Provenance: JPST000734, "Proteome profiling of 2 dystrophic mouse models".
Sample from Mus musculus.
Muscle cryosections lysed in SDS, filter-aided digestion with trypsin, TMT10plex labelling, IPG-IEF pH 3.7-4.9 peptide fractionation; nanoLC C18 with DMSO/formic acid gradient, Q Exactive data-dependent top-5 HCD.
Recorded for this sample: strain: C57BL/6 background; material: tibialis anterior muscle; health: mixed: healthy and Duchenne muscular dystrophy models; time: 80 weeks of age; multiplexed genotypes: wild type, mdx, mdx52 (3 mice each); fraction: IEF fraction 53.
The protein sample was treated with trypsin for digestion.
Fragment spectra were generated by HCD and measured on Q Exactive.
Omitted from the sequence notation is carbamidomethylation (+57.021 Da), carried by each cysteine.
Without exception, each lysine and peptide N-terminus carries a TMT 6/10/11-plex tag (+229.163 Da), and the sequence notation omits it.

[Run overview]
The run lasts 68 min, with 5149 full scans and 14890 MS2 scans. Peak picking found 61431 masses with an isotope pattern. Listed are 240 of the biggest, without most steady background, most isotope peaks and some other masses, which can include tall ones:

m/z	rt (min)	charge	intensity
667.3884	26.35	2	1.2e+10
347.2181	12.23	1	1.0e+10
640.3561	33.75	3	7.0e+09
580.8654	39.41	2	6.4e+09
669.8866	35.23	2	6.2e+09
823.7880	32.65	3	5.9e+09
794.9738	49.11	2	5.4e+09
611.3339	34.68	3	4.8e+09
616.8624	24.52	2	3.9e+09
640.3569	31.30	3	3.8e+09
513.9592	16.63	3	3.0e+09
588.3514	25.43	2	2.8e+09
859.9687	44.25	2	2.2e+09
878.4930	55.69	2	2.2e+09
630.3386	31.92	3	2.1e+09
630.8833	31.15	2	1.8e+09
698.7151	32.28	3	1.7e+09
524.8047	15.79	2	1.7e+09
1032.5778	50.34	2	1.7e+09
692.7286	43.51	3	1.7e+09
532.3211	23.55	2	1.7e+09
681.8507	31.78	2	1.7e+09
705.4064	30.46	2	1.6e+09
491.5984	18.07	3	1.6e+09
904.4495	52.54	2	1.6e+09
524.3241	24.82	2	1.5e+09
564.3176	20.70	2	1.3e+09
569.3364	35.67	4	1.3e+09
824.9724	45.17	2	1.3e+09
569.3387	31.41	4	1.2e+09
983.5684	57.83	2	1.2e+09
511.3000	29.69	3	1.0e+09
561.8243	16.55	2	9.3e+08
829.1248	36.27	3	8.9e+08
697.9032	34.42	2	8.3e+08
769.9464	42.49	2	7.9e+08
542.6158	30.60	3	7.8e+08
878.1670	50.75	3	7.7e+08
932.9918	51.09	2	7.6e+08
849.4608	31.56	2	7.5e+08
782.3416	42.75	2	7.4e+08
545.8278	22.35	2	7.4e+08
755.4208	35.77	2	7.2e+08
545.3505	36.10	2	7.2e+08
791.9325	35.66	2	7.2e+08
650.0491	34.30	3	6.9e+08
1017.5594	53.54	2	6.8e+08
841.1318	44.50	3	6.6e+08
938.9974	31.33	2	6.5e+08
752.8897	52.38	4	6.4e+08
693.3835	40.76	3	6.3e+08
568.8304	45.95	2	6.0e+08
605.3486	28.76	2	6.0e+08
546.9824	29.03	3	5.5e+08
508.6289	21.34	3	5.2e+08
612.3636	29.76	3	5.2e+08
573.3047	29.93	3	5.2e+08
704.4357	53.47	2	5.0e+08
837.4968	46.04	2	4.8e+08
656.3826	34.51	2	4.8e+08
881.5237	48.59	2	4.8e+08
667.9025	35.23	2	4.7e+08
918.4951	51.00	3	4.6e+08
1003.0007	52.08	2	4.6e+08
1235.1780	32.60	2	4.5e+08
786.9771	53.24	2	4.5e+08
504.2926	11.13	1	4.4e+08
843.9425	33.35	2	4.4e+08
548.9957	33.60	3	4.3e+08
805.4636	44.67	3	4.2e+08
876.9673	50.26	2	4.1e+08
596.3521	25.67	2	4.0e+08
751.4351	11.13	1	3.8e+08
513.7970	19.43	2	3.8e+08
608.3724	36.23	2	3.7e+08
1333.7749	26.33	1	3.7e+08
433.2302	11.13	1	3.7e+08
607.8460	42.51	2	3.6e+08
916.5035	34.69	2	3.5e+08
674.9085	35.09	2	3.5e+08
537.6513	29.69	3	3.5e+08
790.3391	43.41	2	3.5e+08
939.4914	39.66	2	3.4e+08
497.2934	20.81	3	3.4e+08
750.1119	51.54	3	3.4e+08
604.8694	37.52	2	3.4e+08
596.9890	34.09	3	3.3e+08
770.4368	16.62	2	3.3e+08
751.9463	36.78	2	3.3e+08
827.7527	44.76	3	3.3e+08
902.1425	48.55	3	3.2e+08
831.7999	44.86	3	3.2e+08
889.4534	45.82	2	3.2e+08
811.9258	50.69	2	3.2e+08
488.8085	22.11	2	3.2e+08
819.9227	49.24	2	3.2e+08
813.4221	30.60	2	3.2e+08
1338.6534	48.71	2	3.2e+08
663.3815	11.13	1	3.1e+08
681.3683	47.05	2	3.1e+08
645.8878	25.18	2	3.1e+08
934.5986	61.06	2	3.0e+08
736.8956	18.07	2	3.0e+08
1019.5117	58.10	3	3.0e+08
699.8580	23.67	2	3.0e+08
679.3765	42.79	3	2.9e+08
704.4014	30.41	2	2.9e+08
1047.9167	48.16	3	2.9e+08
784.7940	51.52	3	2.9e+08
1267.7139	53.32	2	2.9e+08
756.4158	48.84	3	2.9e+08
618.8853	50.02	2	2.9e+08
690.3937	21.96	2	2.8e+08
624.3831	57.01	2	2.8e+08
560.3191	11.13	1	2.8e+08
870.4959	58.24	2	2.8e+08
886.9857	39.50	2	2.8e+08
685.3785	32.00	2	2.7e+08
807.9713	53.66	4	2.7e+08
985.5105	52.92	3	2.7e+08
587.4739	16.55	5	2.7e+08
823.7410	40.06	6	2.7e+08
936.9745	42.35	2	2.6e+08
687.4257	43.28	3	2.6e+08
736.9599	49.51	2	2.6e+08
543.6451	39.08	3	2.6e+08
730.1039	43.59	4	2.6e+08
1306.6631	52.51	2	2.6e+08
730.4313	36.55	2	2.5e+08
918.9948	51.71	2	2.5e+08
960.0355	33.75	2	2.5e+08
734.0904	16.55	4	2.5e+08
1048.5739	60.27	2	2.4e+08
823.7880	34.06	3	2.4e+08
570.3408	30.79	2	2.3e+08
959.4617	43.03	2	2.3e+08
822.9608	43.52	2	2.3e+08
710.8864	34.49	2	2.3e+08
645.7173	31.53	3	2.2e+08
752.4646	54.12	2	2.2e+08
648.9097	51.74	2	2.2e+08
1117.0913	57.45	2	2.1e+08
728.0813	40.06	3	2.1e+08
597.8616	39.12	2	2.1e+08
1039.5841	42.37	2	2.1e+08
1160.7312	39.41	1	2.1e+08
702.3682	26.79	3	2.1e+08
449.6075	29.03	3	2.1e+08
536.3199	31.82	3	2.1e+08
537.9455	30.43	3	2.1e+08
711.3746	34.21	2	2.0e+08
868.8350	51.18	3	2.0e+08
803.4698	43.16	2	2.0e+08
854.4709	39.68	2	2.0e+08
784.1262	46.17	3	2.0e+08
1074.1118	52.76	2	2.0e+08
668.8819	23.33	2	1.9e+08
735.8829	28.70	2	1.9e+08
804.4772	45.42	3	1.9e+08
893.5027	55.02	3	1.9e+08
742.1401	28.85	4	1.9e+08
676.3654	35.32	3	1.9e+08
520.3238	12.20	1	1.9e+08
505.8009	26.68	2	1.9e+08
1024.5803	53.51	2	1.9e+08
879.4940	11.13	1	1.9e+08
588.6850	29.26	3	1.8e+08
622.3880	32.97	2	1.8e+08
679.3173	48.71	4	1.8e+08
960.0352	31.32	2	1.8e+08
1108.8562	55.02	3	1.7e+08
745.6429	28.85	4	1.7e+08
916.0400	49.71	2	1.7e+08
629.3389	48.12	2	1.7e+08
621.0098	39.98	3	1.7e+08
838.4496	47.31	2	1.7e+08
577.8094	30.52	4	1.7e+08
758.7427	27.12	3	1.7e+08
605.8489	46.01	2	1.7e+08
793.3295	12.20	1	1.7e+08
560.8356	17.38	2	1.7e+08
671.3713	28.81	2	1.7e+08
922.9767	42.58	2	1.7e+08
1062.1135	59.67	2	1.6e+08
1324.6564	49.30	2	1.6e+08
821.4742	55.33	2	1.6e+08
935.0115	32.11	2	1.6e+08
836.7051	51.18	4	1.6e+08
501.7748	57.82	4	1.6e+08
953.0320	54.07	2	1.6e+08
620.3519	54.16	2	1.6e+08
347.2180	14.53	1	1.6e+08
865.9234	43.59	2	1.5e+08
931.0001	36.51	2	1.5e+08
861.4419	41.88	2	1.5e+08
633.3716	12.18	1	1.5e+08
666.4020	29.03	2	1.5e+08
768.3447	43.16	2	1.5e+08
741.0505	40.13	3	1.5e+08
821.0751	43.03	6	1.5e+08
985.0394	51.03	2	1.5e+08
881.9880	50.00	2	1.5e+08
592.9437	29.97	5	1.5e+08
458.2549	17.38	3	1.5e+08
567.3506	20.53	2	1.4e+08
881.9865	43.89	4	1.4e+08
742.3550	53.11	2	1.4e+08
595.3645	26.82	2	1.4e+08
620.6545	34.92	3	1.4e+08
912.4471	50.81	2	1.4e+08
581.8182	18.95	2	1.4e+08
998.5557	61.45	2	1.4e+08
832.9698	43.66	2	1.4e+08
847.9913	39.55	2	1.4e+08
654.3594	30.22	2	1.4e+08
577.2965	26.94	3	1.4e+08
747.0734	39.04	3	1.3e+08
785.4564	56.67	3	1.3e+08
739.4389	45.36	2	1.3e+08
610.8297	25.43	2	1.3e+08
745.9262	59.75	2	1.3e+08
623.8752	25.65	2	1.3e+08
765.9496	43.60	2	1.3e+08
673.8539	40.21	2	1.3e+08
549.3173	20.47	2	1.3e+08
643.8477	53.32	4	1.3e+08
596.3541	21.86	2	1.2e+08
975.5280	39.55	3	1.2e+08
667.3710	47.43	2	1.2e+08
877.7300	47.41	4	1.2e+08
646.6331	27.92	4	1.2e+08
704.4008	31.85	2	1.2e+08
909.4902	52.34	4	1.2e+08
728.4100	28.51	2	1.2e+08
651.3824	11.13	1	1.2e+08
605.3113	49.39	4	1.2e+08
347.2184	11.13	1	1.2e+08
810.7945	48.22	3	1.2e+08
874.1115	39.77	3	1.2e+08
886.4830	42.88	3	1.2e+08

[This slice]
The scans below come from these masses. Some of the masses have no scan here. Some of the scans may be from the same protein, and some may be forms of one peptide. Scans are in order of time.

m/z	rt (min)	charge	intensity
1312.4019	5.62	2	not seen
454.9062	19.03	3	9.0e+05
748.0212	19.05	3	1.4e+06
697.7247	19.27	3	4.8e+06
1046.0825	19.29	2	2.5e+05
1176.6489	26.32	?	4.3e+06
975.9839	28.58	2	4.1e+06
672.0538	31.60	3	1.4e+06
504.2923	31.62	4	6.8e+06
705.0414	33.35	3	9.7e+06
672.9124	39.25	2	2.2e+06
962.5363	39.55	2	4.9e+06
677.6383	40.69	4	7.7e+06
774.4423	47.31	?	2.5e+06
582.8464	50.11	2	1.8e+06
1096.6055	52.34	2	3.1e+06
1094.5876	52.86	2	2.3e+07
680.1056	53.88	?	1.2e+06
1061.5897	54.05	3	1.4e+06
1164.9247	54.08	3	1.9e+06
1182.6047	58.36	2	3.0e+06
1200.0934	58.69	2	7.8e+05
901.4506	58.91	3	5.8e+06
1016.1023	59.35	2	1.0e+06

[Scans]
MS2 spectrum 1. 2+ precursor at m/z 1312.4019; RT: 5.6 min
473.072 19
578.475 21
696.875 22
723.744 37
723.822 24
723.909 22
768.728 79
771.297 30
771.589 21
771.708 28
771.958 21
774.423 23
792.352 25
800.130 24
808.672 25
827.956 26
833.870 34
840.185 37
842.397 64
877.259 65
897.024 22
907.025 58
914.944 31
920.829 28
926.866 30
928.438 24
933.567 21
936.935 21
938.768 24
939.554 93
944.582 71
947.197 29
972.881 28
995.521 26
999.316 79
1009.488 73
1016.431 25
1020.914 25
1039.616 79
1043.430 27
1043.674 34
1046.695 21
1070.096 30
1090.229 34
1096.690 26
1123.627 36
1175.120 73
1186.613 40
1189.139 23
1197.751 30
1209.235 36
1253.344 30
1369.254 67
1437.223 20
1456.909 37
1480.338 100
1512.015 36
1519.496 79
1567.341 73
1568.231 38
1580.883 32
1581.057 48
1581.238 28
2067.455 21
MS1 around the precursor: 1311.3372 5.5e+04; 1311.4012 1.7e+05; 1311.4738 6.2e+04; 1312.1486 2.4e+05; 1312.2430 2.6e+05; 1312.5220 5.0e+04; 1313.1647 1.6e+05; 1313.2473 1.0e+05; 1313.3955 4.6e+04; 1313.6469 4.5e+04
Annotation: none
Possible sequences: no peptide assigned

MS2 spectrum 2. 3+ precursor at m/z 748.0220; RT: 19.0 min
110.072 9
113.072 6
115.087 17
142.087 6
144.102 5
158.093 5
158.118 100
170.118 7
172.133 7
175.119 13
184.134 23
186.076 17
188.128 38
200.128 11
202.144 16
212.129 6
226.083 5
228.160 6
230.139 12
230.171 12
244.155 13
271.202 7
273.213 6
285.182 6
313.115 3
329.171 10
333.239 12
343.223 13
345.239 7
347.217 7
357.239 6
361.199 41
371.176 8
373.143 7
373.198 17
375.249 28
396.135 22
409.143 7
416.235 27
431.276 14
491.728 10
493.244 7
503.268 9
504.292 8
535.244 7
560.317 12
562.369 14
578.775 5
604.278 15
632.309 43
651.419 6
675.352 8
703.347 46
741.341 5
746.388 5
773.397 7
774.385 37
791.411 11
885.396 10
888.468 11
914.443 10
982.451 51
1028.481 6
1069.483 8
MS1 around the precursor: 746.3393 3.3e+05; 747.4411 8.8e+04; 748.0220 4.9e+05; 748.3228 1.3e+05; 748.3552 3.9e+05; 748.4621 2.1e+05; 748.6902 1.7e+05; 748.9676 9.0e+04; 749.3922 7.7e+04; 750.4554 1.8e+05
Annotation: 175.12 is y1, 361.20 is y2, 741.34 is y6, 371.18 is y6++, 885.40 is y8, 982.45 is y9, 491.73 is y9++, 1069.48 is y10, 535.24 is y10++, 416.24 is b2, 503.27 is b3, 632.31 is b4, 703.35 is b5, 774.39 is b6, 158.09 is y1-NH3, 1028.48 is b8-NH3, 578.78 is b9-NH3++, 273.21 is a1, 675.35 is a5, 746.39 is a6, 110.07 is immonium H, 230.17 is intact tag
Possible sequences: {"ADSEAARN(+0.98)QSPGSHGGEWR": "75%", "ADSEAARNQ(+0.98)SPGSHGGEWR": "10%"}

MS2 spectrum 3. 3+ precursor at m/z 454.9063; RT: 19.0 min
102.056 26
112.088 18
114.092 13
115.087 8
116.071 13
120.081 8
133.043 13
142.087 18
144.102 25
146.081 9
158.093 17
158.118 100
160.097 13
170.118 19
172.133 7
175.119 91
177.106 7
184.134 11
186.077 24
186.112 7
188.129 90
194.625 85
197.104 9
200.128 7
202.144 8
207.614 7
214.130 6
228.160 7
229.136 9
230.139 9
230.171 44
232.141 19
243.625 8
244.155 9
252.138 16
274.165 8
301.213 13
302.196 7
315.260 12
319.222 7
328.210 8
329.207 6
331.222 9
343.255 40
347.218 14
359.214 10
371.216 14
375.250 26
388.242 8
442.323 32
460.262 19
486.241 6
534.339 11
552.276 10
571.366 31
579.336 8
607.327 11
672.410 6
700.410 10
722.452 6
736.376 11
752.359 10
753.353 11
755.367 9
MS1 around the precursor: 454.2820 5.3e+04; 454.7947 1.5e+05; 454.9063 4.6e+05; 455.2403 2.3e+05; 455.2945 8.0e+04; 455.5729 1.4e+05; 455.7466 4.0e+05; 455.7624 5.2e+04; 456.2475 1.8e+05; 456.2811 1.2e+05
Annotation: 175.12 is y1, 331.22 is y2, 388.24 is y3, 194.63 is y3++, 252.14 is y4++, 343.26 is b1, 442.32 is b2, 571.37 is b3, 700.41 is b4, 158.09 is y1-NH3, 371.22 is y3-NH3, 186.11 is y3-NH3++, 486.24 is y4-NH3, 243.63 is y4-NH3++, 315.26 is a1, 672.41 is a4, 102.06 is immonium E, 112.09 is immonium R-NH3, 133.04 is immonium C(cam), 230.17 is intact tag
Possible sequences: {"LVEECN(+0.98)GRR": "99%"}

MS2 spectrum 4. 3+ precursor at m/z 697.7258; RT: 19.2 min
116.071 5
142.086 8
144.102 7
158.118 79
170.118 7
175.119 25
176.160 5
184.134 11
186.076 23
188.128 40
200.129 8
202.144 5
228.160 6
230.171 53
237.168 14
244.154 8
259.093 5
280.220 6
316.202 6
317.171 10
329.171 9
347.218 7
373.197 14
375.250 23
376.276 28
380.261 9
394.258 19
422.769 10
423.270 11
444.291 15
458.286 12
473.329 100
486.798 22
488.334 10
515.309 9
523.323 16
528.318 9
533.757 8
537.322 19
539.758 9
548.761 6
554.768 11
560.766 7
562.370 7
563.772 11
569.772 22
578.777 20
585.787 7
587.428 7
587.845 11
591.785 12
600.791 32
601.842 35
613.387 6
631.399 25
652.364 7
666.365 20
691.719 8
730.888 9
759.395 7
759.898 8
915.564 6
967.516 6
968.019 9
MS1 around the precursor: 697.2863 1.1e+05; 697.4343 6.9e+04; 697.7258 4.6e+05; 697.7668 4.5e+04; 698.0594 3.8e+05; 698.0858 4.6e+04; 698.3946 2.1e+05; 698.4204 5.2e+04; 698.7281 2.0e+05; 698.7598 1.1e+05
Annotation: 376.28 is y1, 473.33 is y2, 237.17 is y2++, 631.40 is y4, 316.20 is y4++, 587.43 is b1, 394.26 is b3++, 422.77 is b4++, 915.56 is b5, 458.29 is b5++, 486.80 is b6++, 537.32 is b7++, 601.84 is b8++, 666.37 is b9++, 730.89 is b10++, 759.40 is b11++, 613.39 is y4-H2O, 528.32 is b7-H2O++, 691.72 is p-H2O+++, 230.17 is intact tag, 759.90 is b11++ iso1
Possible sequences: {"KAEGAGTEEEGTPK": "99%"}

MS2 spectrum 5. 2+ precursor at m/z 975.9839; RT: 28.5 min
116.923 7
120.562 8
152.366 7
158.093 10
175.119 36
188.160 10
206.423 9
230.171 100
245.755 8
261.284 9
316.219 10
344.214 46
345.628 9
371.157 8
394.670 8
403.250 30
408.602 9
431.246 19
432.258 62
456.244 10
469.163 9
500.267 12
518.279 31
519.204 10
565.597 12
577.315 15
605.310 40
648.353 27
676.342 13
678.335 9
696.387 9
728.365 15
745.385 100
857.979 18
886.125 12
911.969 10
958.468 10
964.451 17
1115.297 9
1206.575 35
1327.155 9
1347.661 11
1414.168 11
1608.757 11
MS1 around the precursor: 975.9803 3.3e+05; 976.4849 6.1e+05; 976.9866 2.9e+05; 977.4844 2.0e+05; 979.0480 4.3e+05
Annotation: 175.12 is y1, 432.26 is y4, 745.39 is y7, 344.21 is b1, 431.25 is b2, 518.28 is b3, 605.31 is b4, 676.34 is b5, 964.45 is b9, 1206.58 is b11, 158.09 is y1-NH3, 728.37 is y7-NH3, 500.27 is b3-H2O, 316.22 is a1, 403.25 is a2, 577.32 is a4, 648.35 is a5, 371.16 is internal PSEG, 230.17 is intact tag
Possible sequences: {"NSSSAGSGSLEPSEGLSR": "99%"}

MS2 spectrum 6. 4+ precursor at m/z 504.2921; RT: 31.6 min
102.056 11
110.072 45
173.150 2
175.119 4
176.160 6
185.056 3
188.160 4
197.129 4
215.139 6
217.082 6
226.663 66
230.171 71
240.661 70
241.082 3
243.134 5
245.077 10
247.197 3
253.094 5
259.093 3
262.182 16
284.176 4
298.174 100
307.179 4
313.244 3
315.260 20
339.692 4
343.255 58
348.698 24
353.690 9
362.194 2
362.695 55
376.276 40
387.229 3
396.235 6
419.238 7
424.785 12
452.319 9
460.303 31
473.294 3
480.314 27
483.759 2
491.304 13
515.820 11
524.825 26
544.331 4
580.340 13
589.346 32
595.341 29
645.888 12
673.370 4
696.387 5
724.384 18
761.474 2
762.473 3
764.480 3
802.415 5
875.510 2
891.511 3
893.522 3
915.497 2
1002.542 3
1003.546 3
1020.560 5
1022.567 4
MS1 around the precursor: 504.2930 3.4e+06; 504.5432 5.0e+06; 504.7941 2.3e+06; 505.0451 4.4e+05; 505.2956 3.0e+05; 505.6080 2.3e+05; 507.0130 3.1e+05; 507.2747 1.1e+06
Annotation: 376.28 is y1, 491.30 is y2, 424.79 is y3++, 460.30 is y4++, 524.83 is y5++, 589.35 is y6++, 645.89 is y7++, 343.26 is b1, 480.31 is b2, 240.66 is b2++, 595.34 is b3, 298.17 is b3++, 724.38 is b4, 362.70 is b4++, 419.24 is b5++, 483.76 is b6++, 473.29 is y2-H2O, 515.82 is y5-H2O++, 580.34 is y6-H2O++, 353.69 is b4-H2O++, 315.26 is a1, 452.32 is a2, 696.39 is a4, 215.14 is internal EL-CO, 217.08 is internal DE-CO, 241.08 is internal EE-H2O, 243.13 is internal EL, 245.08 is internal DE, 253.09 is internal HD, 259.09 is internal EE, 544.33 is internal AKD, 673.37 is internal EAKD, 102.06 is immonium E, 110.07 is immonium H, 230.17 is intact tag
Possible sequences: {"LHDELEEAKDK": "99%"}

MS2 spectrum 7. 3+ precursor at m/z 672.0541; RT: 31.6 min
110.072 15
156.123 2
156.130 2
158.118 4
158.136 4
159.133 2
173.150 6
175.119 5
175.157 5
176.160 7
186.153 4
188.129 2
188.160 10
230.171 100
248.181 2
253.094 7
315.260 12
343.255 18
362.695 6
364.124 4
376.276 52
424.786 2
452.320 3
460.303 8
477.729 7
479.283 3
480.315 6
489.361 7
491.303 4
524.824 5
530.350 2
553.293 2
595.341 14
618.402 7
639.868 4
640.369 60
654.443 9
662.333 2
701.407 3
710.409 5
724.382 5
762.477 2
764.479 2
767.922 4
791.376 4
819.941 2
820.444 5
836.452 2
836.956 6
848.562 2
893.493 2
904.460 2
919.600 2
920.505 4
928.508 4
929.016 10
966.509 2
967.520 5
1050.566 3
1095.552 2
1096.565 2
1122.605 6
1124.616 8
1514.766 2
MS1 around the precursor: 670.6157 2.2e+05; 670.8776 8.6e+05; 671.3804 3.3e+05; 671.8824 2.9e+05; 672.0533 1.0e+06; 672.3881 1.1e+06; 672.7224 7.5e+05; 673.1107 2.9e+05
The same neutral mass as scan 6, at another charge and at about the same time. Shared peaks include that scan's b3, b4, b4++, y1, y2, y3++, y4++ and y5++.
Annotation: 376.28 is y1, 491.30 is y2, 848.56 is y3, 424.79 is y3++, 919.60 is y4, 460.30 is y4++, 524.82 is y5++, 710.41 is y8++, 767.92 is y9++, 836.45 is y10++, 343.26 is b1, 480.32 is b2, 595.34 is b3, 724.38 is b4, 362.70 is b4++, 966.51 is b6, 1095.55 is b7, 819.94 is b10++, 701.41 is y8-H2O++, 315.26 is a1, 452.32 is a2, 110.07 is immonium H, 230.17 is intact tag
Possible sequences: {"LHDELEEAKDK": "99%"}

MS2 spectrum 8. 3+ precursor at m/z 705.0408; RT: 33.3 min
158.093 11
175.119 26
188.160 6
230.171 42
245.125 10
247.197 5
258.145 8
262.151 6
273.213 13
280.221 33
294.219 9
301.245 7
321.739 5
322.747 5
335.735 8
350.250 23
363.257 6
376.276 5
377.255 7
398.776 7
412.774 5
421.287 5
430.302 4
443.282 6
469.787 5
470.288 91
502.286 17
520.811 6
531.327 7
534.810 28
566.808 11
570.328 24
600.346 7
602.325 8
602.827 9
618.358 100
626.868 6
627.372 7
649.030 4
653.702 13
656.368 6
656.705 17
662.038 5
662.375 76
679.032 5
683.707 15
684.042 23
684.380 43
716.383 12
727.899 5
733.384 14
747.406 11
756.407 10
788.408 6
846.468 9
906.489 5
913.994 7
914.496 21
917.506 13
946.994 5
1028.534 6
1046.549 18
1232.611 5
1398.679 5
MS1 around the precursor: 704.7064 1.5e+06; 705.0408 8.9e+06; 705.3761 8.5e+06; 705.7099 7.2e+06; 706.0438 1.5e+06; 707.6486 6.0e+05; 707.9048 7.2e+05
Annotation: 175.12 is y1, 262.15 is y2, 531.33 is y5, 618.36 is y6, 733.38 is y7, 846.47 is y8, 917.51 is y9, 1046.55 is y10, 1232.61 is y12, 294.22 is b1++, 158.09 is y1-NH3, 245.13 is y2-NH3, 600.35 is y6-H2O, 1028.53 is y10-H2O, 683.71 is p-CH4SO+++, 258.15 is internal SGL, 230.17 is intact tag, 684.04 is p-CH4SO+++ iso1, 684.38 is p-CH4SO+++ iso2
Possible sequences: {"KM(+15.99)M(+15.99)ADEALDSGLVSR": "99%"}

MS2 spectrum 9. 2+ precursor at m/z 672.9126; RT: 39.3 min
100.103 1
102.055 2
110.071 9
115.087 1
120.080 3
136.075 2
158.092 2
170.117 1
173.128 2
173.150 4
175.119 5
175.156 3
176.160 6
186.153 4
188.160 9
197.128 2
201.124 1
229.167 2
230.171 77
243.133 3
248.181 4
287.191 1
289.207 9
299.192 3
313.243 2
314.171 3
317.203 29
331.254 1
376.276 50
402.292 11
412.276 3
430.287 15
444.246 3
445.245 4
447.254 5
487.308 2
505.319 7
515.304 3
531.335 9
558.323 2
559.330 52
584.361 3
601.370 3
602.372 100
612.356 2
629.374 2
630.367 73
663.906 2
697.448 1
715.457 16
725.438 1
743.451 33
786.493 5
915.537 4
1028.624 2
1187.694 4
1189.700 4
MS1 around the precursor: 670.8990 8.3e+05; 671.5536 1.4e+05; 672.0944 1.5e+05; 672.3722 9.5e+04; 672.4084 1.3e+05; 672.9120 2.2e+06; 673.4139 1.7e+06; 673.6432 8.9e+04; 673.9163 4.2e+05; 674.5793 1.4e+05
Annotation: 376.28 is y1, 505.32 is y2, 602.37 is y3, 715.46 is y4, 786.49 is y5, 915.54 is y6, 1028.62 is y7, 317.20 is b1, 430.29 is b2, 559.33 is b3, 630.37 is b4, 743.45 is b5, 487.31 is y2-H2O, 584.36 is y3-H2O, 697.45 is y4-H2O, 412.28 is b2-H2O, 612.36 is b4-H2O, 725.44 is b5-H2O, 289.21 is a1, 402.29 is a2, 531.34 is a3, 663.91 is p-H2O++, 243.13 is internal LE, 314.17 is internal LEA, 102.06 is immonium E, 230.17 is intact tag
Possible sequences: {"SLEAIPEK": "99%"}

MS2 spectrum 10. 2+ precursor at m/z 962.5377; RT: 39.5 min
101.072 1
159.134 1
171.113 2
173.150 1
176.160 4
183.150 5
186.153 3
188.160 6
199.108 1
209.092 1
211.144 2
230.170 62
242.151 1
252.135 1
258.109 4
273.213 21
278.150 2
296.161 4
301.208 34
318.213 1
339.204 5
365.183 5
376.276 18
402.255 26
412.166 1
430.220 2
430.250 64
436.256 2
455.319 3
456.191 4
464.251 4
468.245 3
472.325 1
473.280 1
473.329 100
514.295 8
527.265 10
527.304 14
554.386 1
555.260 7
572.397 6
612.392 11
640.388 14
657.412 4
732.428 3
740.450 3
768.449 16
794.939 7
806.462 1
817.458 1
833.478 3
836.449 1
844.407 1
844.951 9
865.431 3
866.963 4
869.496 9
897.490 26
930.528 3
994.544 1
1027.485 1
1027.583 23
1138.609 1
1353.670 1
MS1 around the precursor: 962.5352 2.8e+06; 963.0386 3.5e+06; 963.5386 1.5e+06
Annotation: 376.28 is y1, 473.33 is y2, 572.40 is y3, 732.43 is y4, 833.48 is y5, 930.53 is y6, 1027.58 is y7, 514.30 is y7++, 301.21 is b1, 430.25 is b2, 527.30 is b3, 640.39 is b4, 768.45 is b5, 897.49 is b6, 994.54 is b7, 455.32 is y2-H2O, 554.39 is y3-H2O, 1138.61 is y8-H2O, 273.21 is a1, 402.26 is a2, 612.39 is a4, 740.45 is a5, 869.50 is a6, 171.11 is internal PT-CO, 183.15 is internal PI-CO, 199.11 is internal PT, 211.14 is internal PI, 242.15 is internal IQ, 258.11 is internal QE, 278.15 is internal PPT-H2O, 296.16 is internal PPT, 339.20 is internal PIQ, 456.19 is internal PPTC, 468.25 is internal EPIQ, 555.26 is internal PPTCV, 101.07 is immonium Q, 230.17 is intact tag
Possible sequences: {"AEPIQEPPTCVPK": "99%"}

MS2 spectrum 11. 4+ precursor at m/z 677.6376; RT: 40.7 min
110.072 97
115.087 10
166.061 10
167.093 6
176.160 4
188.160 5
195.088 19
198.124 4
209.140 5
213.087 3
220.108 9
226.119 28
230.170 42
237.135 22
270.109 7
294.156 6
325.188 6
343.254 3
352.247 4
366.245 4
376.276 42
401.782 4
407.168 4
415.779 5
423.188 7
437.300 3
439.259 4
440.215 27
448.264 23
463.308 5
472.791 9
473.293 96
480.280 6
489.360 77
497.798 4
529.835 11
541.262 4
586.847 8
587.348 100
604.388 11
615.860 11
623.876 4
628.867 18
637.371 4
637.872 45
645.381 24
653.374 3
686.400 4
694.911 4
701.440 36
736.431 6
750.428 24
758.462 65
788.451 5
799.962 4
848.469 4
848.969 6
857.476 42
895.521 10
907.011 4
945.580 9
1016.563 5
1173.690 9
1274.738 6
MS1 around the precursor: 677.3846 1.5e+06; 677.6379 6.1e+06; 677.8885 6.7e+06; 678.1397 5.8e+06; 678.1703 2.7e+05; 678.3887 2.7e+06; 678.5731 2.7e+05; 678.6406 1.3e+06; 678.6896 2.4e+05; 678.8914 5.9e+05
Annotation: 376.28 is y1, 489.36 is y2, 604.39 is y3, 701.44 is y4, 758.46 is y5, 895.52 is y6, 448.26 is y6++, 497.80 is y7++, 366.25 is b3++, 415.78 is b4++, 945.58 is b5, 473.29 is b5++, 529.84 is b6++, 1173.69 is b7, 587.35 is b7++, 1274.74 is b8, 637.87 is b8++, 686.40 is b9++, 750.43 is b10++, 799.96 is b11++, 857.48 is b12++, 907.01 is b13++, 439.26 is y6-H2O++, 628.87 is b8-H2O++, 848.47 is b12-H2O++, 848.97 is b12-NH3++, 167.09 is internal HG-CO, 195.09 is internal HG, 198.12 is internal PQ-CO, 209.14 is internal VH-CO, 213.09 is internal PD, 226.12 is internal PQ, 237.14 is internal VH, 270.11 is internal GPD, 294.16 is internal VHG, 325.19 is internal PQV, 407.17 is internal HGPD, 440.22 is internal PQVD, 110.07 is immonium H, 230.17 is intact tag
Possible sequences: {"GSKVDIDTPQVDVHGPDLK": "99%"}

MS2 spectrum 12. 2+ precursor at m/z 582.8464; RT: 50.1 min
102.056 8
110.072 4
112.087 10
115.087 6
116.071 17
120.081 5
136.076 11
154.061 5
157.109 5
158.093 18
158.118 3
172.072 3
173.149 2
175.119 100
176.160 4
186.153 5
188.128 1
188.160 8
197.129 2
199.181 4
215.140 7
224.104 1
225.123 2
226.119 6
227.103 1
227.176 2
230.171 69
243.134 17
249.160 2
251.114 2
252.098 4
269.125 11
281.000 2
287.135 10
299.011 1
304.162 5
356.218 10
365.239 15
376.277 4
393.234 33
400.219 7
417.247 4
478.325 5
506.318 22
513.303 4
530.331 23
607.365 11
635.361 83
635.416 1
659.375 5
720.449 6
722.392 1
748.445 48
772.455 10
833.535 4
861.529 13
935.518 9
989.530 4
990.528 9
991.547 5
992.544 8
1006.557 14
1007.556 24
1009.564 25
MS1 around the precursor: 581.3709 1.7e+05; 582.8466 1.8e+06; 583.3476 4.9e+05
Annotation: 175.12 is y1, 304.16 is y2, 417.25 is y3, 530.33 is y4, 659.38 is y5, 772.46 is y6, 393.23 is b1, 506.32 is b2, 635.36 is b3, 748.45 is b4, 861.53 is b5, 157.11 is y1-H2O, 158.09 is y1-NH3, 287.14 is y2-NH3, 400.22 is y3-NH3, 513.30 is y4-NH3, 365.24 is a1, 478.33 is a2, 607.37 is a3, 720.45 is a4, 833.54 is a5, 199.18 is internal LL-CO, 215.14 is internal LE-CO, 225.12 is internal LE-H2O, 227.18 is internal LL, 243.13 is internal LE, 356.22 is internal LEL, 102.06 is immonium E, 112.09 is immonium R-NH3, 136.08 is immonium Y, 230.17 is intact tag
Possible sequences: {"YLELLER": "99%"}

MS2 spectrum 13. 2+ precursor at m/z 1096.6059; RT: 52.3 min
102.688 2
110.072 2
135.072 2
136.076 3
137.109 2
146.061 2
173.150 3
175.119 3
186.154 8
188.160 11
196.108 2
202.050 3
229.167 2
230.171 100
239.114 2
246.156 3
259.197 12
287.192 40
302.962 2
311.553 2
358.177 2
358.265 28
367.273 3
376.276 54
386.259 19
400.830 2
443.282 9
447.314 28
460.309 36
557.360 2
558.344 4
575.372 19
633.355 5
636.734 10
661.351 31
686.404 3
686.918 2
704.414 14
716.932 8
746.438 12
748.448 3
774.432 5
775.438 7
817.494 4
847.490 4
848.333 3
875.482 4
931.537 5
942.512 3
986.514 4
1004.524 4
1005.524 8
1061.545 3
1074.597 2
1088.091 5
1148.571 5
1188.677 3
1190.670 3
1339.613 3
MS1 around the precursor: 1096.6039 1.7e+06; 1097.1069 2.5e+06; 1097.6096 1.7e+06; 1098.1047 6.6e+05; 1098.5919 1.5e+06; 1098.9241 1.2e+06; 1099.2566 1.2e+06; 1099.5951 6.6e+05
Annotation: 376.28 is y1, 447.31 is y2, 575.37 is y3, 704.41 is y4, 817.49 is y5, 931.54 is y6, 1188.68 is y9, 287.19 is b1, 386.26 is b2, 443.28 is b3, 661.35 is b4, 774.43 is b5, 875.48 is b6, 1004.52 is b7, 1061.55 is b8, 1148.57 is b9, 557.36 is y3-H2O, 558.34 is y3-NH3, 686.40 is y4-H2O, 986.51 is b7-H2O, 259.20 is a1, 358.27 is a2, 633.36 is a4, 746.44 is a5, 847.49 is a6, 1088.09 is p-NH3++, 230.17 is intact tag
Possible sequences: {"GVGW(+31.99)LTEGSLNLEQAK": "90%"}

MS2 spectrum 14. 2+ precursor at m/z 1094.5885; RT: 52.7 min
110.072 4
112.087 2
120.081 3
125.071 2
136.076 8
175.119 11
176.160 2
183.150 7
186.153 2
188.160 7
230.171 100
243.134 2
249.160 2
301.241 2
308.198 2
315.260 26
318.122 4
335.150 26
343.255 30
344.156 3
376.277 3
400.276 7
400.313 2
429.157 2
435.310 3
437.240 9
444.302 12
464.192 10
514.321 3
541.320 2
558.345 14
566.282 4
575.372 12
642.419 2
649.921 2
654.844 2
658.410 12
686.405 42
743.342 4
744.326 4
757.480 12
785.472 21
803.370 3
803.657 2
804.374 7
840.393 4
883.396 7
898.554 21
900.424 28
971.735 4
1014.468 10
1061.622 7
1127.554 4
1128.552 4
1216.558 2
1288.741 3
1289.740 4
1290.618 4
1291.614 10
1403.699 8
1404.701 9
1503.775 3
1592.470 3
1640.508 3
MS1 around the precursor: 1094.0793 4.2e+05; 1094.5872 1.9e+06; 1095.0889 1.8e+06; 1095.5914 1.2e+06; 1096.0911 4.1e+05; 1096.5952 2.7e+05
Annotation: 175.12 is y1, 335.15 is y2, 464.19 is y3, 803.37 is y6, 900.42 is y7, 1014.47 is y8, 1127.55 is y9, 1290.62 is y10, 1403.70 is y11, 343.26 is b1, 444.30 is b2, 558.35 is b3, 686.41 is b4, 785.47 is b5, 898.55 is b6, 1061.62 is b7, 1288.74 is b9, 318.12 is y2-NH3, 883.40 is y7-NH3, 541.32 is b3-NH3, 315.26 is a1, 658.41 is a4, 757.48 is a5, 243.13 is internal IE, 308.20 is internal PPI, 344.16 is internal TNQ, 437.24 is internal PPIE, 566.28 is internal PPIEE, 112.09 is immonium R-NH3, 136.08 is immonium Y, 230.17 is intact tag, 1128.55 is y9 iso1, 1289.74 is b9 iso1, 1404.70 is y11 iso1
Possible sequences: {"ITNQVIYLNPPIEECR": "99%"}

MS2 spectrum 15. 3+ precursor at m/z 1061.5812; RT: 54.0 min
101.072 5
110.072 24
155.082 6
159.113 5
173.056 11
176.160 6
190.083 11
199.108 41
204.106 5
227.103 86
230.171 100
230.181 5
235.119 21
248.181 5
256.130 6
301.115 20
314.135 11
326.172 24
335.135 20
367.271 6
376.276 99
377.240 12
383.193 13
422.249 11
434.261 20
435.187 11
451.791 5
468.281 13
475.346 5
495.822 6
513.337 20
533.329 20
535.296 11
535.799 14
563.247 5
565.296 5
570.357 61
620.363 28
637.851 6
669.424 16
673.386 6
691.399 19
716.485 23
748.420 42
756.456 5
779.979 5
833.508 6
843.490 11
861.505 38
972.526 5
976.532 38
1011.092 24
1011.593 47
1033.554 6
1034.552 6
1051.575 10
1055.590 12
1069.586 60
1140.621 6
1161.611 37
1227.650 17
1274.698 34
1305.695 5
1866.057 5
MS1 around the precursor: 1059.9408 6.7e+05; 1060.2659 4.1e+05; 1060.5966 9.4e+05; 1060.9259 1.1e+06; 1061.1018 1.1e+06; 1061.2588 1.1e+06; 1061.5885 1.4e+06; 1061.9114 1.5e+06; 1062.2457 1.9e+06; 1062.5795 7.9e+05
Annotation: 376.28 is y1, 513.34 is y2, 570.36 is y3, 669.42 is y4, 756.46 is y5, 843.49 is y6, 422.25 is y6++, 972.53 is y7, 1069.59 is y8, 535.30 is y8++, 1140.62 is y9, 1227.65 is y10, 377.24 is b1, 434.26 is b2, 533.33 is b3, 620.36 is b4, 691.40 is b5, 748.42 is b6, 861.51 is b7, 976.53 is b8, 1033.55 is b9, 1161.61 is b10, 1274.70 is b11, 1051.58 is y8-H2O, 673.39 is b5-H2O, 833.51 is a7, 173.06 is internal DG, 199.11 is internal PE-CO, 227.10 is internal PE, 256.13 is internal SAP, 301.12 is internal DGQ, 314.14 is internal PES, 326.17 is internal PEV, 383.19 is internal PEVG, 101.07 is immonium Q, 110.07 is immonium H, 230.17 is intact tag, 535.80 is y8++ iso1, 1034.55 is b9 iso1
Possible sequences: {"FGVSAGLDGQIPEVGLSVSAPESSVGHK": "99%"}

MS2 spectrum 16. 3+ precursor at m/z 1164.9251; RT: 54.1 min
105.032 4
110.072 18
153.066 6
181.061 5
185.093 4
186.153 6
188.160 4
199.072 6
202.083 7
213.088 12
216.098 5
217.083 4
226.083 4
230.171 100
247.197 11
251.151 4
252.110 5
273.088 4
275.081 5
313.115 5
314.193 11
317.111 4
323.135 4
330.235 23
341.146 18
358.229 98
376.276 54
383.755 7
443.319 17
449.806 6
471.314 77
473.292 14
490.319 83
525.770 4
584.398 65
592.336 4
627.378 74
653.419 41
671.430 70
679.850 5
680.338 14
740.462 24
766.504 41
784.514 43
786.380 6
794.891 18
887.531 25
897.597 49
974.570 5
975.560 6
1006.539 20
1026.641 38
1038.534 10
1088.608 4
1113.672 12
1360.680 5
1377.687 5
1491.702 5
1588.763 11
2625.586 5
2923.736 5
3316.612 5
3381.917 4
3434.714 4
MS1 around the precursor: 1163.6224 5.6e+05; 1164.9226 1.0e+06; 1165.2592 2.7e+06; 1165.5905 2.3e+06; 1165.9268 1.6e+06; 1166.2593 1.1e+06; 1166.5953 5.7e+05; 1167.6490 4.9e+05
Annotation: 376.28 is y1, 490.32 is y2, 627.38 is y3, 314.19 is y3++, 740.46 is y4, 887.53 is y5, 974.57 is y6, 1088.61 is y7, 1588.76 is y11, 794.89 is y11++, 358.23 is b1, 471.31 is b2, 584.40 is b3, 671.43 is b4, 784.51 is b5, 897.60 is b6, 1026.64 is b7, 1113.67 is b8, 473.29 is y2-NH3, 679.85 is y9-H2O++, 680.34 is y9-NH3++, 786.38 is y11-NH3++, 653.42 is b4-H2O, 766.50 is b5-H2O, 330.24 is a1, 443.32 is a2, 185.09 is internal PD-CO, 199.07 is internal ES-H2O, 202.08 is internal SN, 213.09 is internal PD, 216.10 is internal TN, 217.08 is internal ES, 251.15 is internal LH, 252.11 is internal HN, 275.08 is internal CN, 317.11 is internal SND, 341.15 is internal PDQ, 110.07 is immonium H, 230.17 is intact tag
Possible sequences: {"QIISILESM(+15.99)SNDTNLPDQCNSFLHNK": "99%"}

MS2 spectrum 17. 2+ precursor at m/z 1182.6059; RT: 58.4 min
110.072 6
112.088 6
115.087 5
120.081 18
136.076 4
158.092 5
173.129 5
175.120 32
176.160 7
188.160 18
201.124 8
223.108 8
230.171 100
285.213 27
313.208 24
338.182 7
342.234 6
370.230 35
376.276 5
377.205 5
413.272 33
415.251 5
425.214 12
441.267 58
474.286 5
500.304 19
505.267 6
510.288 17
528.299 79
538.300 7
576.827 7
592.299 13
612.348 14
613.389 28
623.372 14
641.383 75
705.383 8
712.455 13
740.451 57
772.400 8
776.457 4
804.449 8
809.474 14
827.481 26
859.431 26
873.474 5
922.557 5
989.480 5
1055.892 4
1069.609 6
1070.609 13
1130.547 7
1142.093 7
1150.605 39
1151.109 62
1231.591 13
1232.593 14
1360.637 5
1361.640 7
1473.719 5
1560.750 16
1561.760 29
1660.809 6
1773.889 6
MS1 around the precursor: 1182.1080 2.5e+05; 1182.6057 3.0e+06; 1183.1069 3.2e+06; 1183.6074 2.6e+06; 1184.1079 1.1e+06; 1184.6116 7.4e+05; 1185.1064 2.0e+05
Annotation: 175.12 is y1, 338.18 is y2, 425.21 is y3, 538.30 is y4, 772.40 is y6, 859.43 is y7, 1130.55 is y10, 1231.59 is y11, 1360.64 is y12, 1473.72 is y13, 1560.75 is y14, 377.21 is b1, 505.27 is b3, 592.30 is b4, 705.38 is b5, 804.45 is b6, 158.09 is y1-NH3, 370.23 is b2-CH4SO, 441.27 is b3-CH4SO, 528.30 is b4-CH4SO, 641.38 is b5-CH4SO, 740.45 is b6-CH4SO, 827.48 is b7-CH4SO, 873.47 is b7-H2O, 1069.61 is b9-CH4SO, 776.46 is a6, 1150.61 is p-CH4SO++, 112.09 is immonium R-NH3, 120.08 is immonium F, 136.08 is immonium Y, 230.17 is intact tag, 1151.11 is p-CH4SO++ iso1, 1232.59 is y11 iso1, 1361.64 is y12 iso1, 1561.76 is y14 iso1
Possible sequences: {"M(+15.99)GASLVSIETAAESSFLSYR": "99%"}

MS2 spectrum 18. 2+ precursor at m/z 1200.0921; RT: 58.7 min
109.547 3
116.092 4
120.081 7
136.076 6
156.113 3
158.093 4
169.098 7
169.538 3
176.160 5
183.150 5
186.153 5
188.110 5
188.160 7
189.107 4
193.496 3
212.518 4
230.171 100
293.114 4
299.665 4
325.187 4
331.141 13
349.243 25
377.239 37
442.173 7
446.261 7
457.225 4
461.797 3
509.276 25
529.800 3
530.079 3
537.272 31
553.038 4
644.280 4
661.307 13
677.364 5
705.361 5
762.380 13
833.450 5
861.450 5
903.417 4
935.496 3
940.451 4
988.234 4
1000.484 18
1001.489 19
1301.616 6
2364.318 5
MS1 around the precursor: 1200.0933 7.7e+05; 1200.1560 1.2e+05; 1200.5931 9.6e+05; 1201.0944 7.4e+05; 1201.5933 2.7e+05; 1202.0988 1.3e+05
Annotation: 661.31 is y6, 1000.48 is y9, 377.24 is b1, 537.27 is b2, 705.36 is b4, 762.38 is b5, 861.45 is b6, 158.09 is y1-NH3, 644.28 is y6-NH3, 349.24 is a1, 509.28 is a2, 677.36 is a4, 833.45 is a6, 169.10 is internal PA, 293.11 is internal YE, 325.19 is internal PAGV, 120.08 is immonium F, 136.08 is immonium Y, 230.17 is intact tag, 1001.49 is y9 iso1
Possible sequences: {"FCPAGVYEFVPLEQGD(-18.01)GFR": "35%"}

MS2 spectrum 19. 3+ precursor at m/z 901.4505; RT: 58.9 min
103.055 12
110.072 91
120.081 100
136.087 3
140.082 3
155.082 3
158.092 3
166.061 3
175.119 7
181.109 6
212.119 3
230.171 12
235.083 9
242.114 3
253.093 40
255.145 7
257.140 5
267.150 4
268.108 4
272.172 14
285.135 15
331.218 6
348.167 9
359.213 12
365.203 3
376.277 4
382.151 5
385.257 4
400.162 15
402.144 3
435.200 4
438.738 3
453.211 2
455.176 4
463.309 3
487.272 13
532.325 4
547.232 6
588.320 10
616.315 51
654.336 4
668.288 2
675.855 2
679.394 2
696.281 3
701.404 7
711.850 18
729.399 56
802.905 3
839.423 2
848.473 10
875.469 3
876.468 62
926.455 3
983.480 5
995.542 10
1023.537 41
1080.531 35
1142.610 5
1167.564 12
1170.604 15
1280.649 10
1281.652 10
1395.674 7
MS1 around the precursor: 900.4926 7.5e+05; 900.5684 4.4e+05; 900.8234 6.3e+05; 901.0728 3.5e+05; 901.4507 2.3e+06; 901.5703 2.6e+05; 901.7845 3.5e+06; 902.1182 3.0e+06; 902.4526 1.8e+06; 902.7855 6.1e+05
Annotation: 175.12 is y1, 272.17 is y2, 385.26 is y3, 532.33 is y4, 679.39 is y5, 839.42 is y6, 926.46 is y7, 983.48 is y8, 1080.53 is y9, 1167.56 is y10, 1280.65 is y11, 1395.67 is y12, 359.21 is b1, 487.27 is b2, 616.32 is b3, 729.40 is b4, 876.47 is b5, 1023.54 is b6, 1170.60 is b7, 654.34 is b8++, 711.85 is b9++, 158.09 is y1-NH3, 255.15 is y2-NH3, 802.91 is b11-H2O++, 331.22 is a1, 588.32 is a3, 701.40 is a4, 848.47 is a5, 995.54 is a6, 1142.61 is a7, 155.08 is internal PG, 242.11 is internal SPG, 253.09 is internal HD, 257.14 is internal FH-CO, 285.14 is internal FH, 400.16 is internal FHD, 402.14 is internal PGSC, 453.21 is internal HDLS, 455.18 is internal CFF, 547.23 is internal FFHD, 696.28 is internal PGSCFF, 110.07 is immonium H, 120.08 is immonium F, 230.17 is intact tag, 1281.65 is y11 iso1
Possible sequences: {"EQELFFFHDLSPGSCFFLPR": "99%"}

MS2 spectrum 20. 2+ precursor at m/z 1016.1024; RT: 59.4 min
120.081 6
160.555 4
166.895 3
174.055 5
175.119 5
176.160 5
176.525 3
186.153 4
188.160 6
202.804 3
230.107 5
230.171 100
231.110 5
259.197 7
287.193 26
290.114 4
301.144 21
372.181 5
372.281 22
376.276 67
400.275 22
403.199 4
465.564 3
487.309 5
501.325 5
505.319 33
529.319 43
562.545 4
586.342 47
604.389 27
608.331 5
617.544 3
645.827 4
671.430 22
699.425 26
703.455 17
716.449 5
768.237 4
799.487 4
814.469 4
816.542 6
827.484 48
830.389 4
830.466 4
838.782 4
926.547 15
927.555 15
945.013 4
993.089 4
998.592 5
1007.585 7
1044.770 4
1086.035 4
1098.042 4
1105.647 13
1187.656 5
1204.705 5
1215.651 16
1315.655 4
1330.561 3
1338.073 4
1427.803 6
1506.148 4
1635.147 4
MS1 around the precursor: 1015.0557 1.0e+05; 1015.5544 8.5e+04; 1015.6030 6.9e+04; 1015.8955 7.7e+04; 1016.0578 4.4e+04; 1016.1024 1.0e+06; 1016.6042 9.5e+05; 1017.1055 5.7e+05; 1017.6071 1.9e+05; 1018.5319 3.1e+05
Annotation: 376.28 is y1, 505.32 is y2, 604.39 is y3, 703.46 is y4, 816.54 is y5, 1105.65 is y7, 1204.71 is y8, 287.19 is b1, 400.28 is b2, 529.32 is b3, 586.34 is b4, 699.43 is b5, 827.48 is b6, 926.55 is b7, 1215.65 is b9, 1427.80 is b11, 487.31 is y2-H2O, 259.20 is a1, 372.28 is a2, 501.33 is a3, 671.43 is a5, 799.49 is a6, 1187.66 is a9, 1007.59 is p-NH3++, 290.11 is internal AW(+31.99), 403.20 is internal AW(+31.99)L, 230.17 is intact tag, 927.56 is b7 iso1
Possible sequences: {"GLEGLQVAW(+31.99)LVVEK": "90%"}

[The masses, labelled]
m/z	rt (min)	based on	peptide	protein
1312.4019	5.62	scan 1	unknown	-
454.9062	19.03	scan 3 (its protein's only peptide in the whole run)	LVEECN(+0.98)GRR	Abhd16a (rests on one peptide)
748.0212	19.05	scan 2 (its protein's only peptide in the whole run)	ADSEAARN(+0.98)QSPGSHGGEWR (uncertain)	Stbd1 (rests on one peptide)
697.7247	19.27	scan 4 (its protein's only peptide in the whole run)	KAEGAGTEEEGTPK	Basp1 (rests on one peptide)
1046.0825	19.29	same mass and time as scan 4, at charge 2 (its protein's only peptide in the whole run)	KAEGAGTEEEGTPK	Basp1 (rests on one peptide)
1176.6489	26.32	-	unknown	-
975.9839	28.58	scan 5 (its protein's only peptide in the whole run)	NSSSAGSGSLEPSEGLSR	Dcaf11 (rests on one peptide)
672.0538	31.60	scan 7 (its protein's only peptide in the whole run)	LHDELEEAKDK	Eif4g3 (rests on one peptide)
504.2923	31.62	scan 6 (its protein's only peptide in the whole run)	LHDELEEAKDK	Eif4g3 (rests on one peptide)
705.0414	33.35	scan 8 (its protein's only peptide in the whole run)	KM(+15.99)M(+15.99)ADEALDSGLVSR	Ech1 (rests on one peptide)
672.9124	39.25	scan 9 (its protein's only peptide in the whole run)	SLEAIPEK	Plcl2 (rests on one peptide)
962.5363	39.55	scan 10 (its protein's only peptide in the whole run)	AEPIQEPPTCVPK	Fhod1 (rests on one peptide)
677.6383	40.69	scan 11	GSKVDIDTPQVDVHGPDLK	Ahnak
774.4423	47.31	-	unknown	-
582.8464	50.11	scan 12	YLELLER	Cluh
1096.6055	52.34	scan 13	GVGW(+31.99)LTEGSLNLEQAK	Nrap
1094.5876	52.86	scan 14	ITNQVIYLNPPIEECR	Dync1h1
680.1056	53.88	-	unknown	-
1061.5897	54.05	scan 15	FGVSAGLDGQIPEVGLSVSAPESSVGHK	Ahnak
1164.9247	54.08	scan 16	QIISILESM(+15.99)SNDTNLPDQCNSFLHNK	Map3k20
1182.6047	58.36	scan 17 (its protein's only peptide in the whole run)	M(+15.99)GASLVSIETAAESSFLSYR	Mrc1 (rests on one peptide)
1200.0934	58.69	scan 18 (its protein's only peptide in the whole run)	FCPAGVYEFVPLEQGD(-18.01)GFR (only a guess)	Etfdh, if the peptide is right (rests on one peptide)
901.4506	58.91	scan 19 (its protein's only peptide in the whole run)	EQELFFFHDLSPGSCFFLPR	Tars3 (rests on one peptide)
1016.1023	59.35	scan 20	GLEGLQVAW(+31.99)LVVEK	Map3k20

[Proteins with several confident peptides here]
- Scans 11 and 15: 2 peptides of AHNAK nucleoprotein (Ahnak, E9Q616). These scans cover residues 316-343 and 729-747 of its 5656 residues.
- Scans 16 and 20: 2 peptides of Mitogen-activated protein kinase kinase kinase 20 (Map3k20, Q9ESL4). These scans cover residues 208-221 and 255-280 of its 802 residues.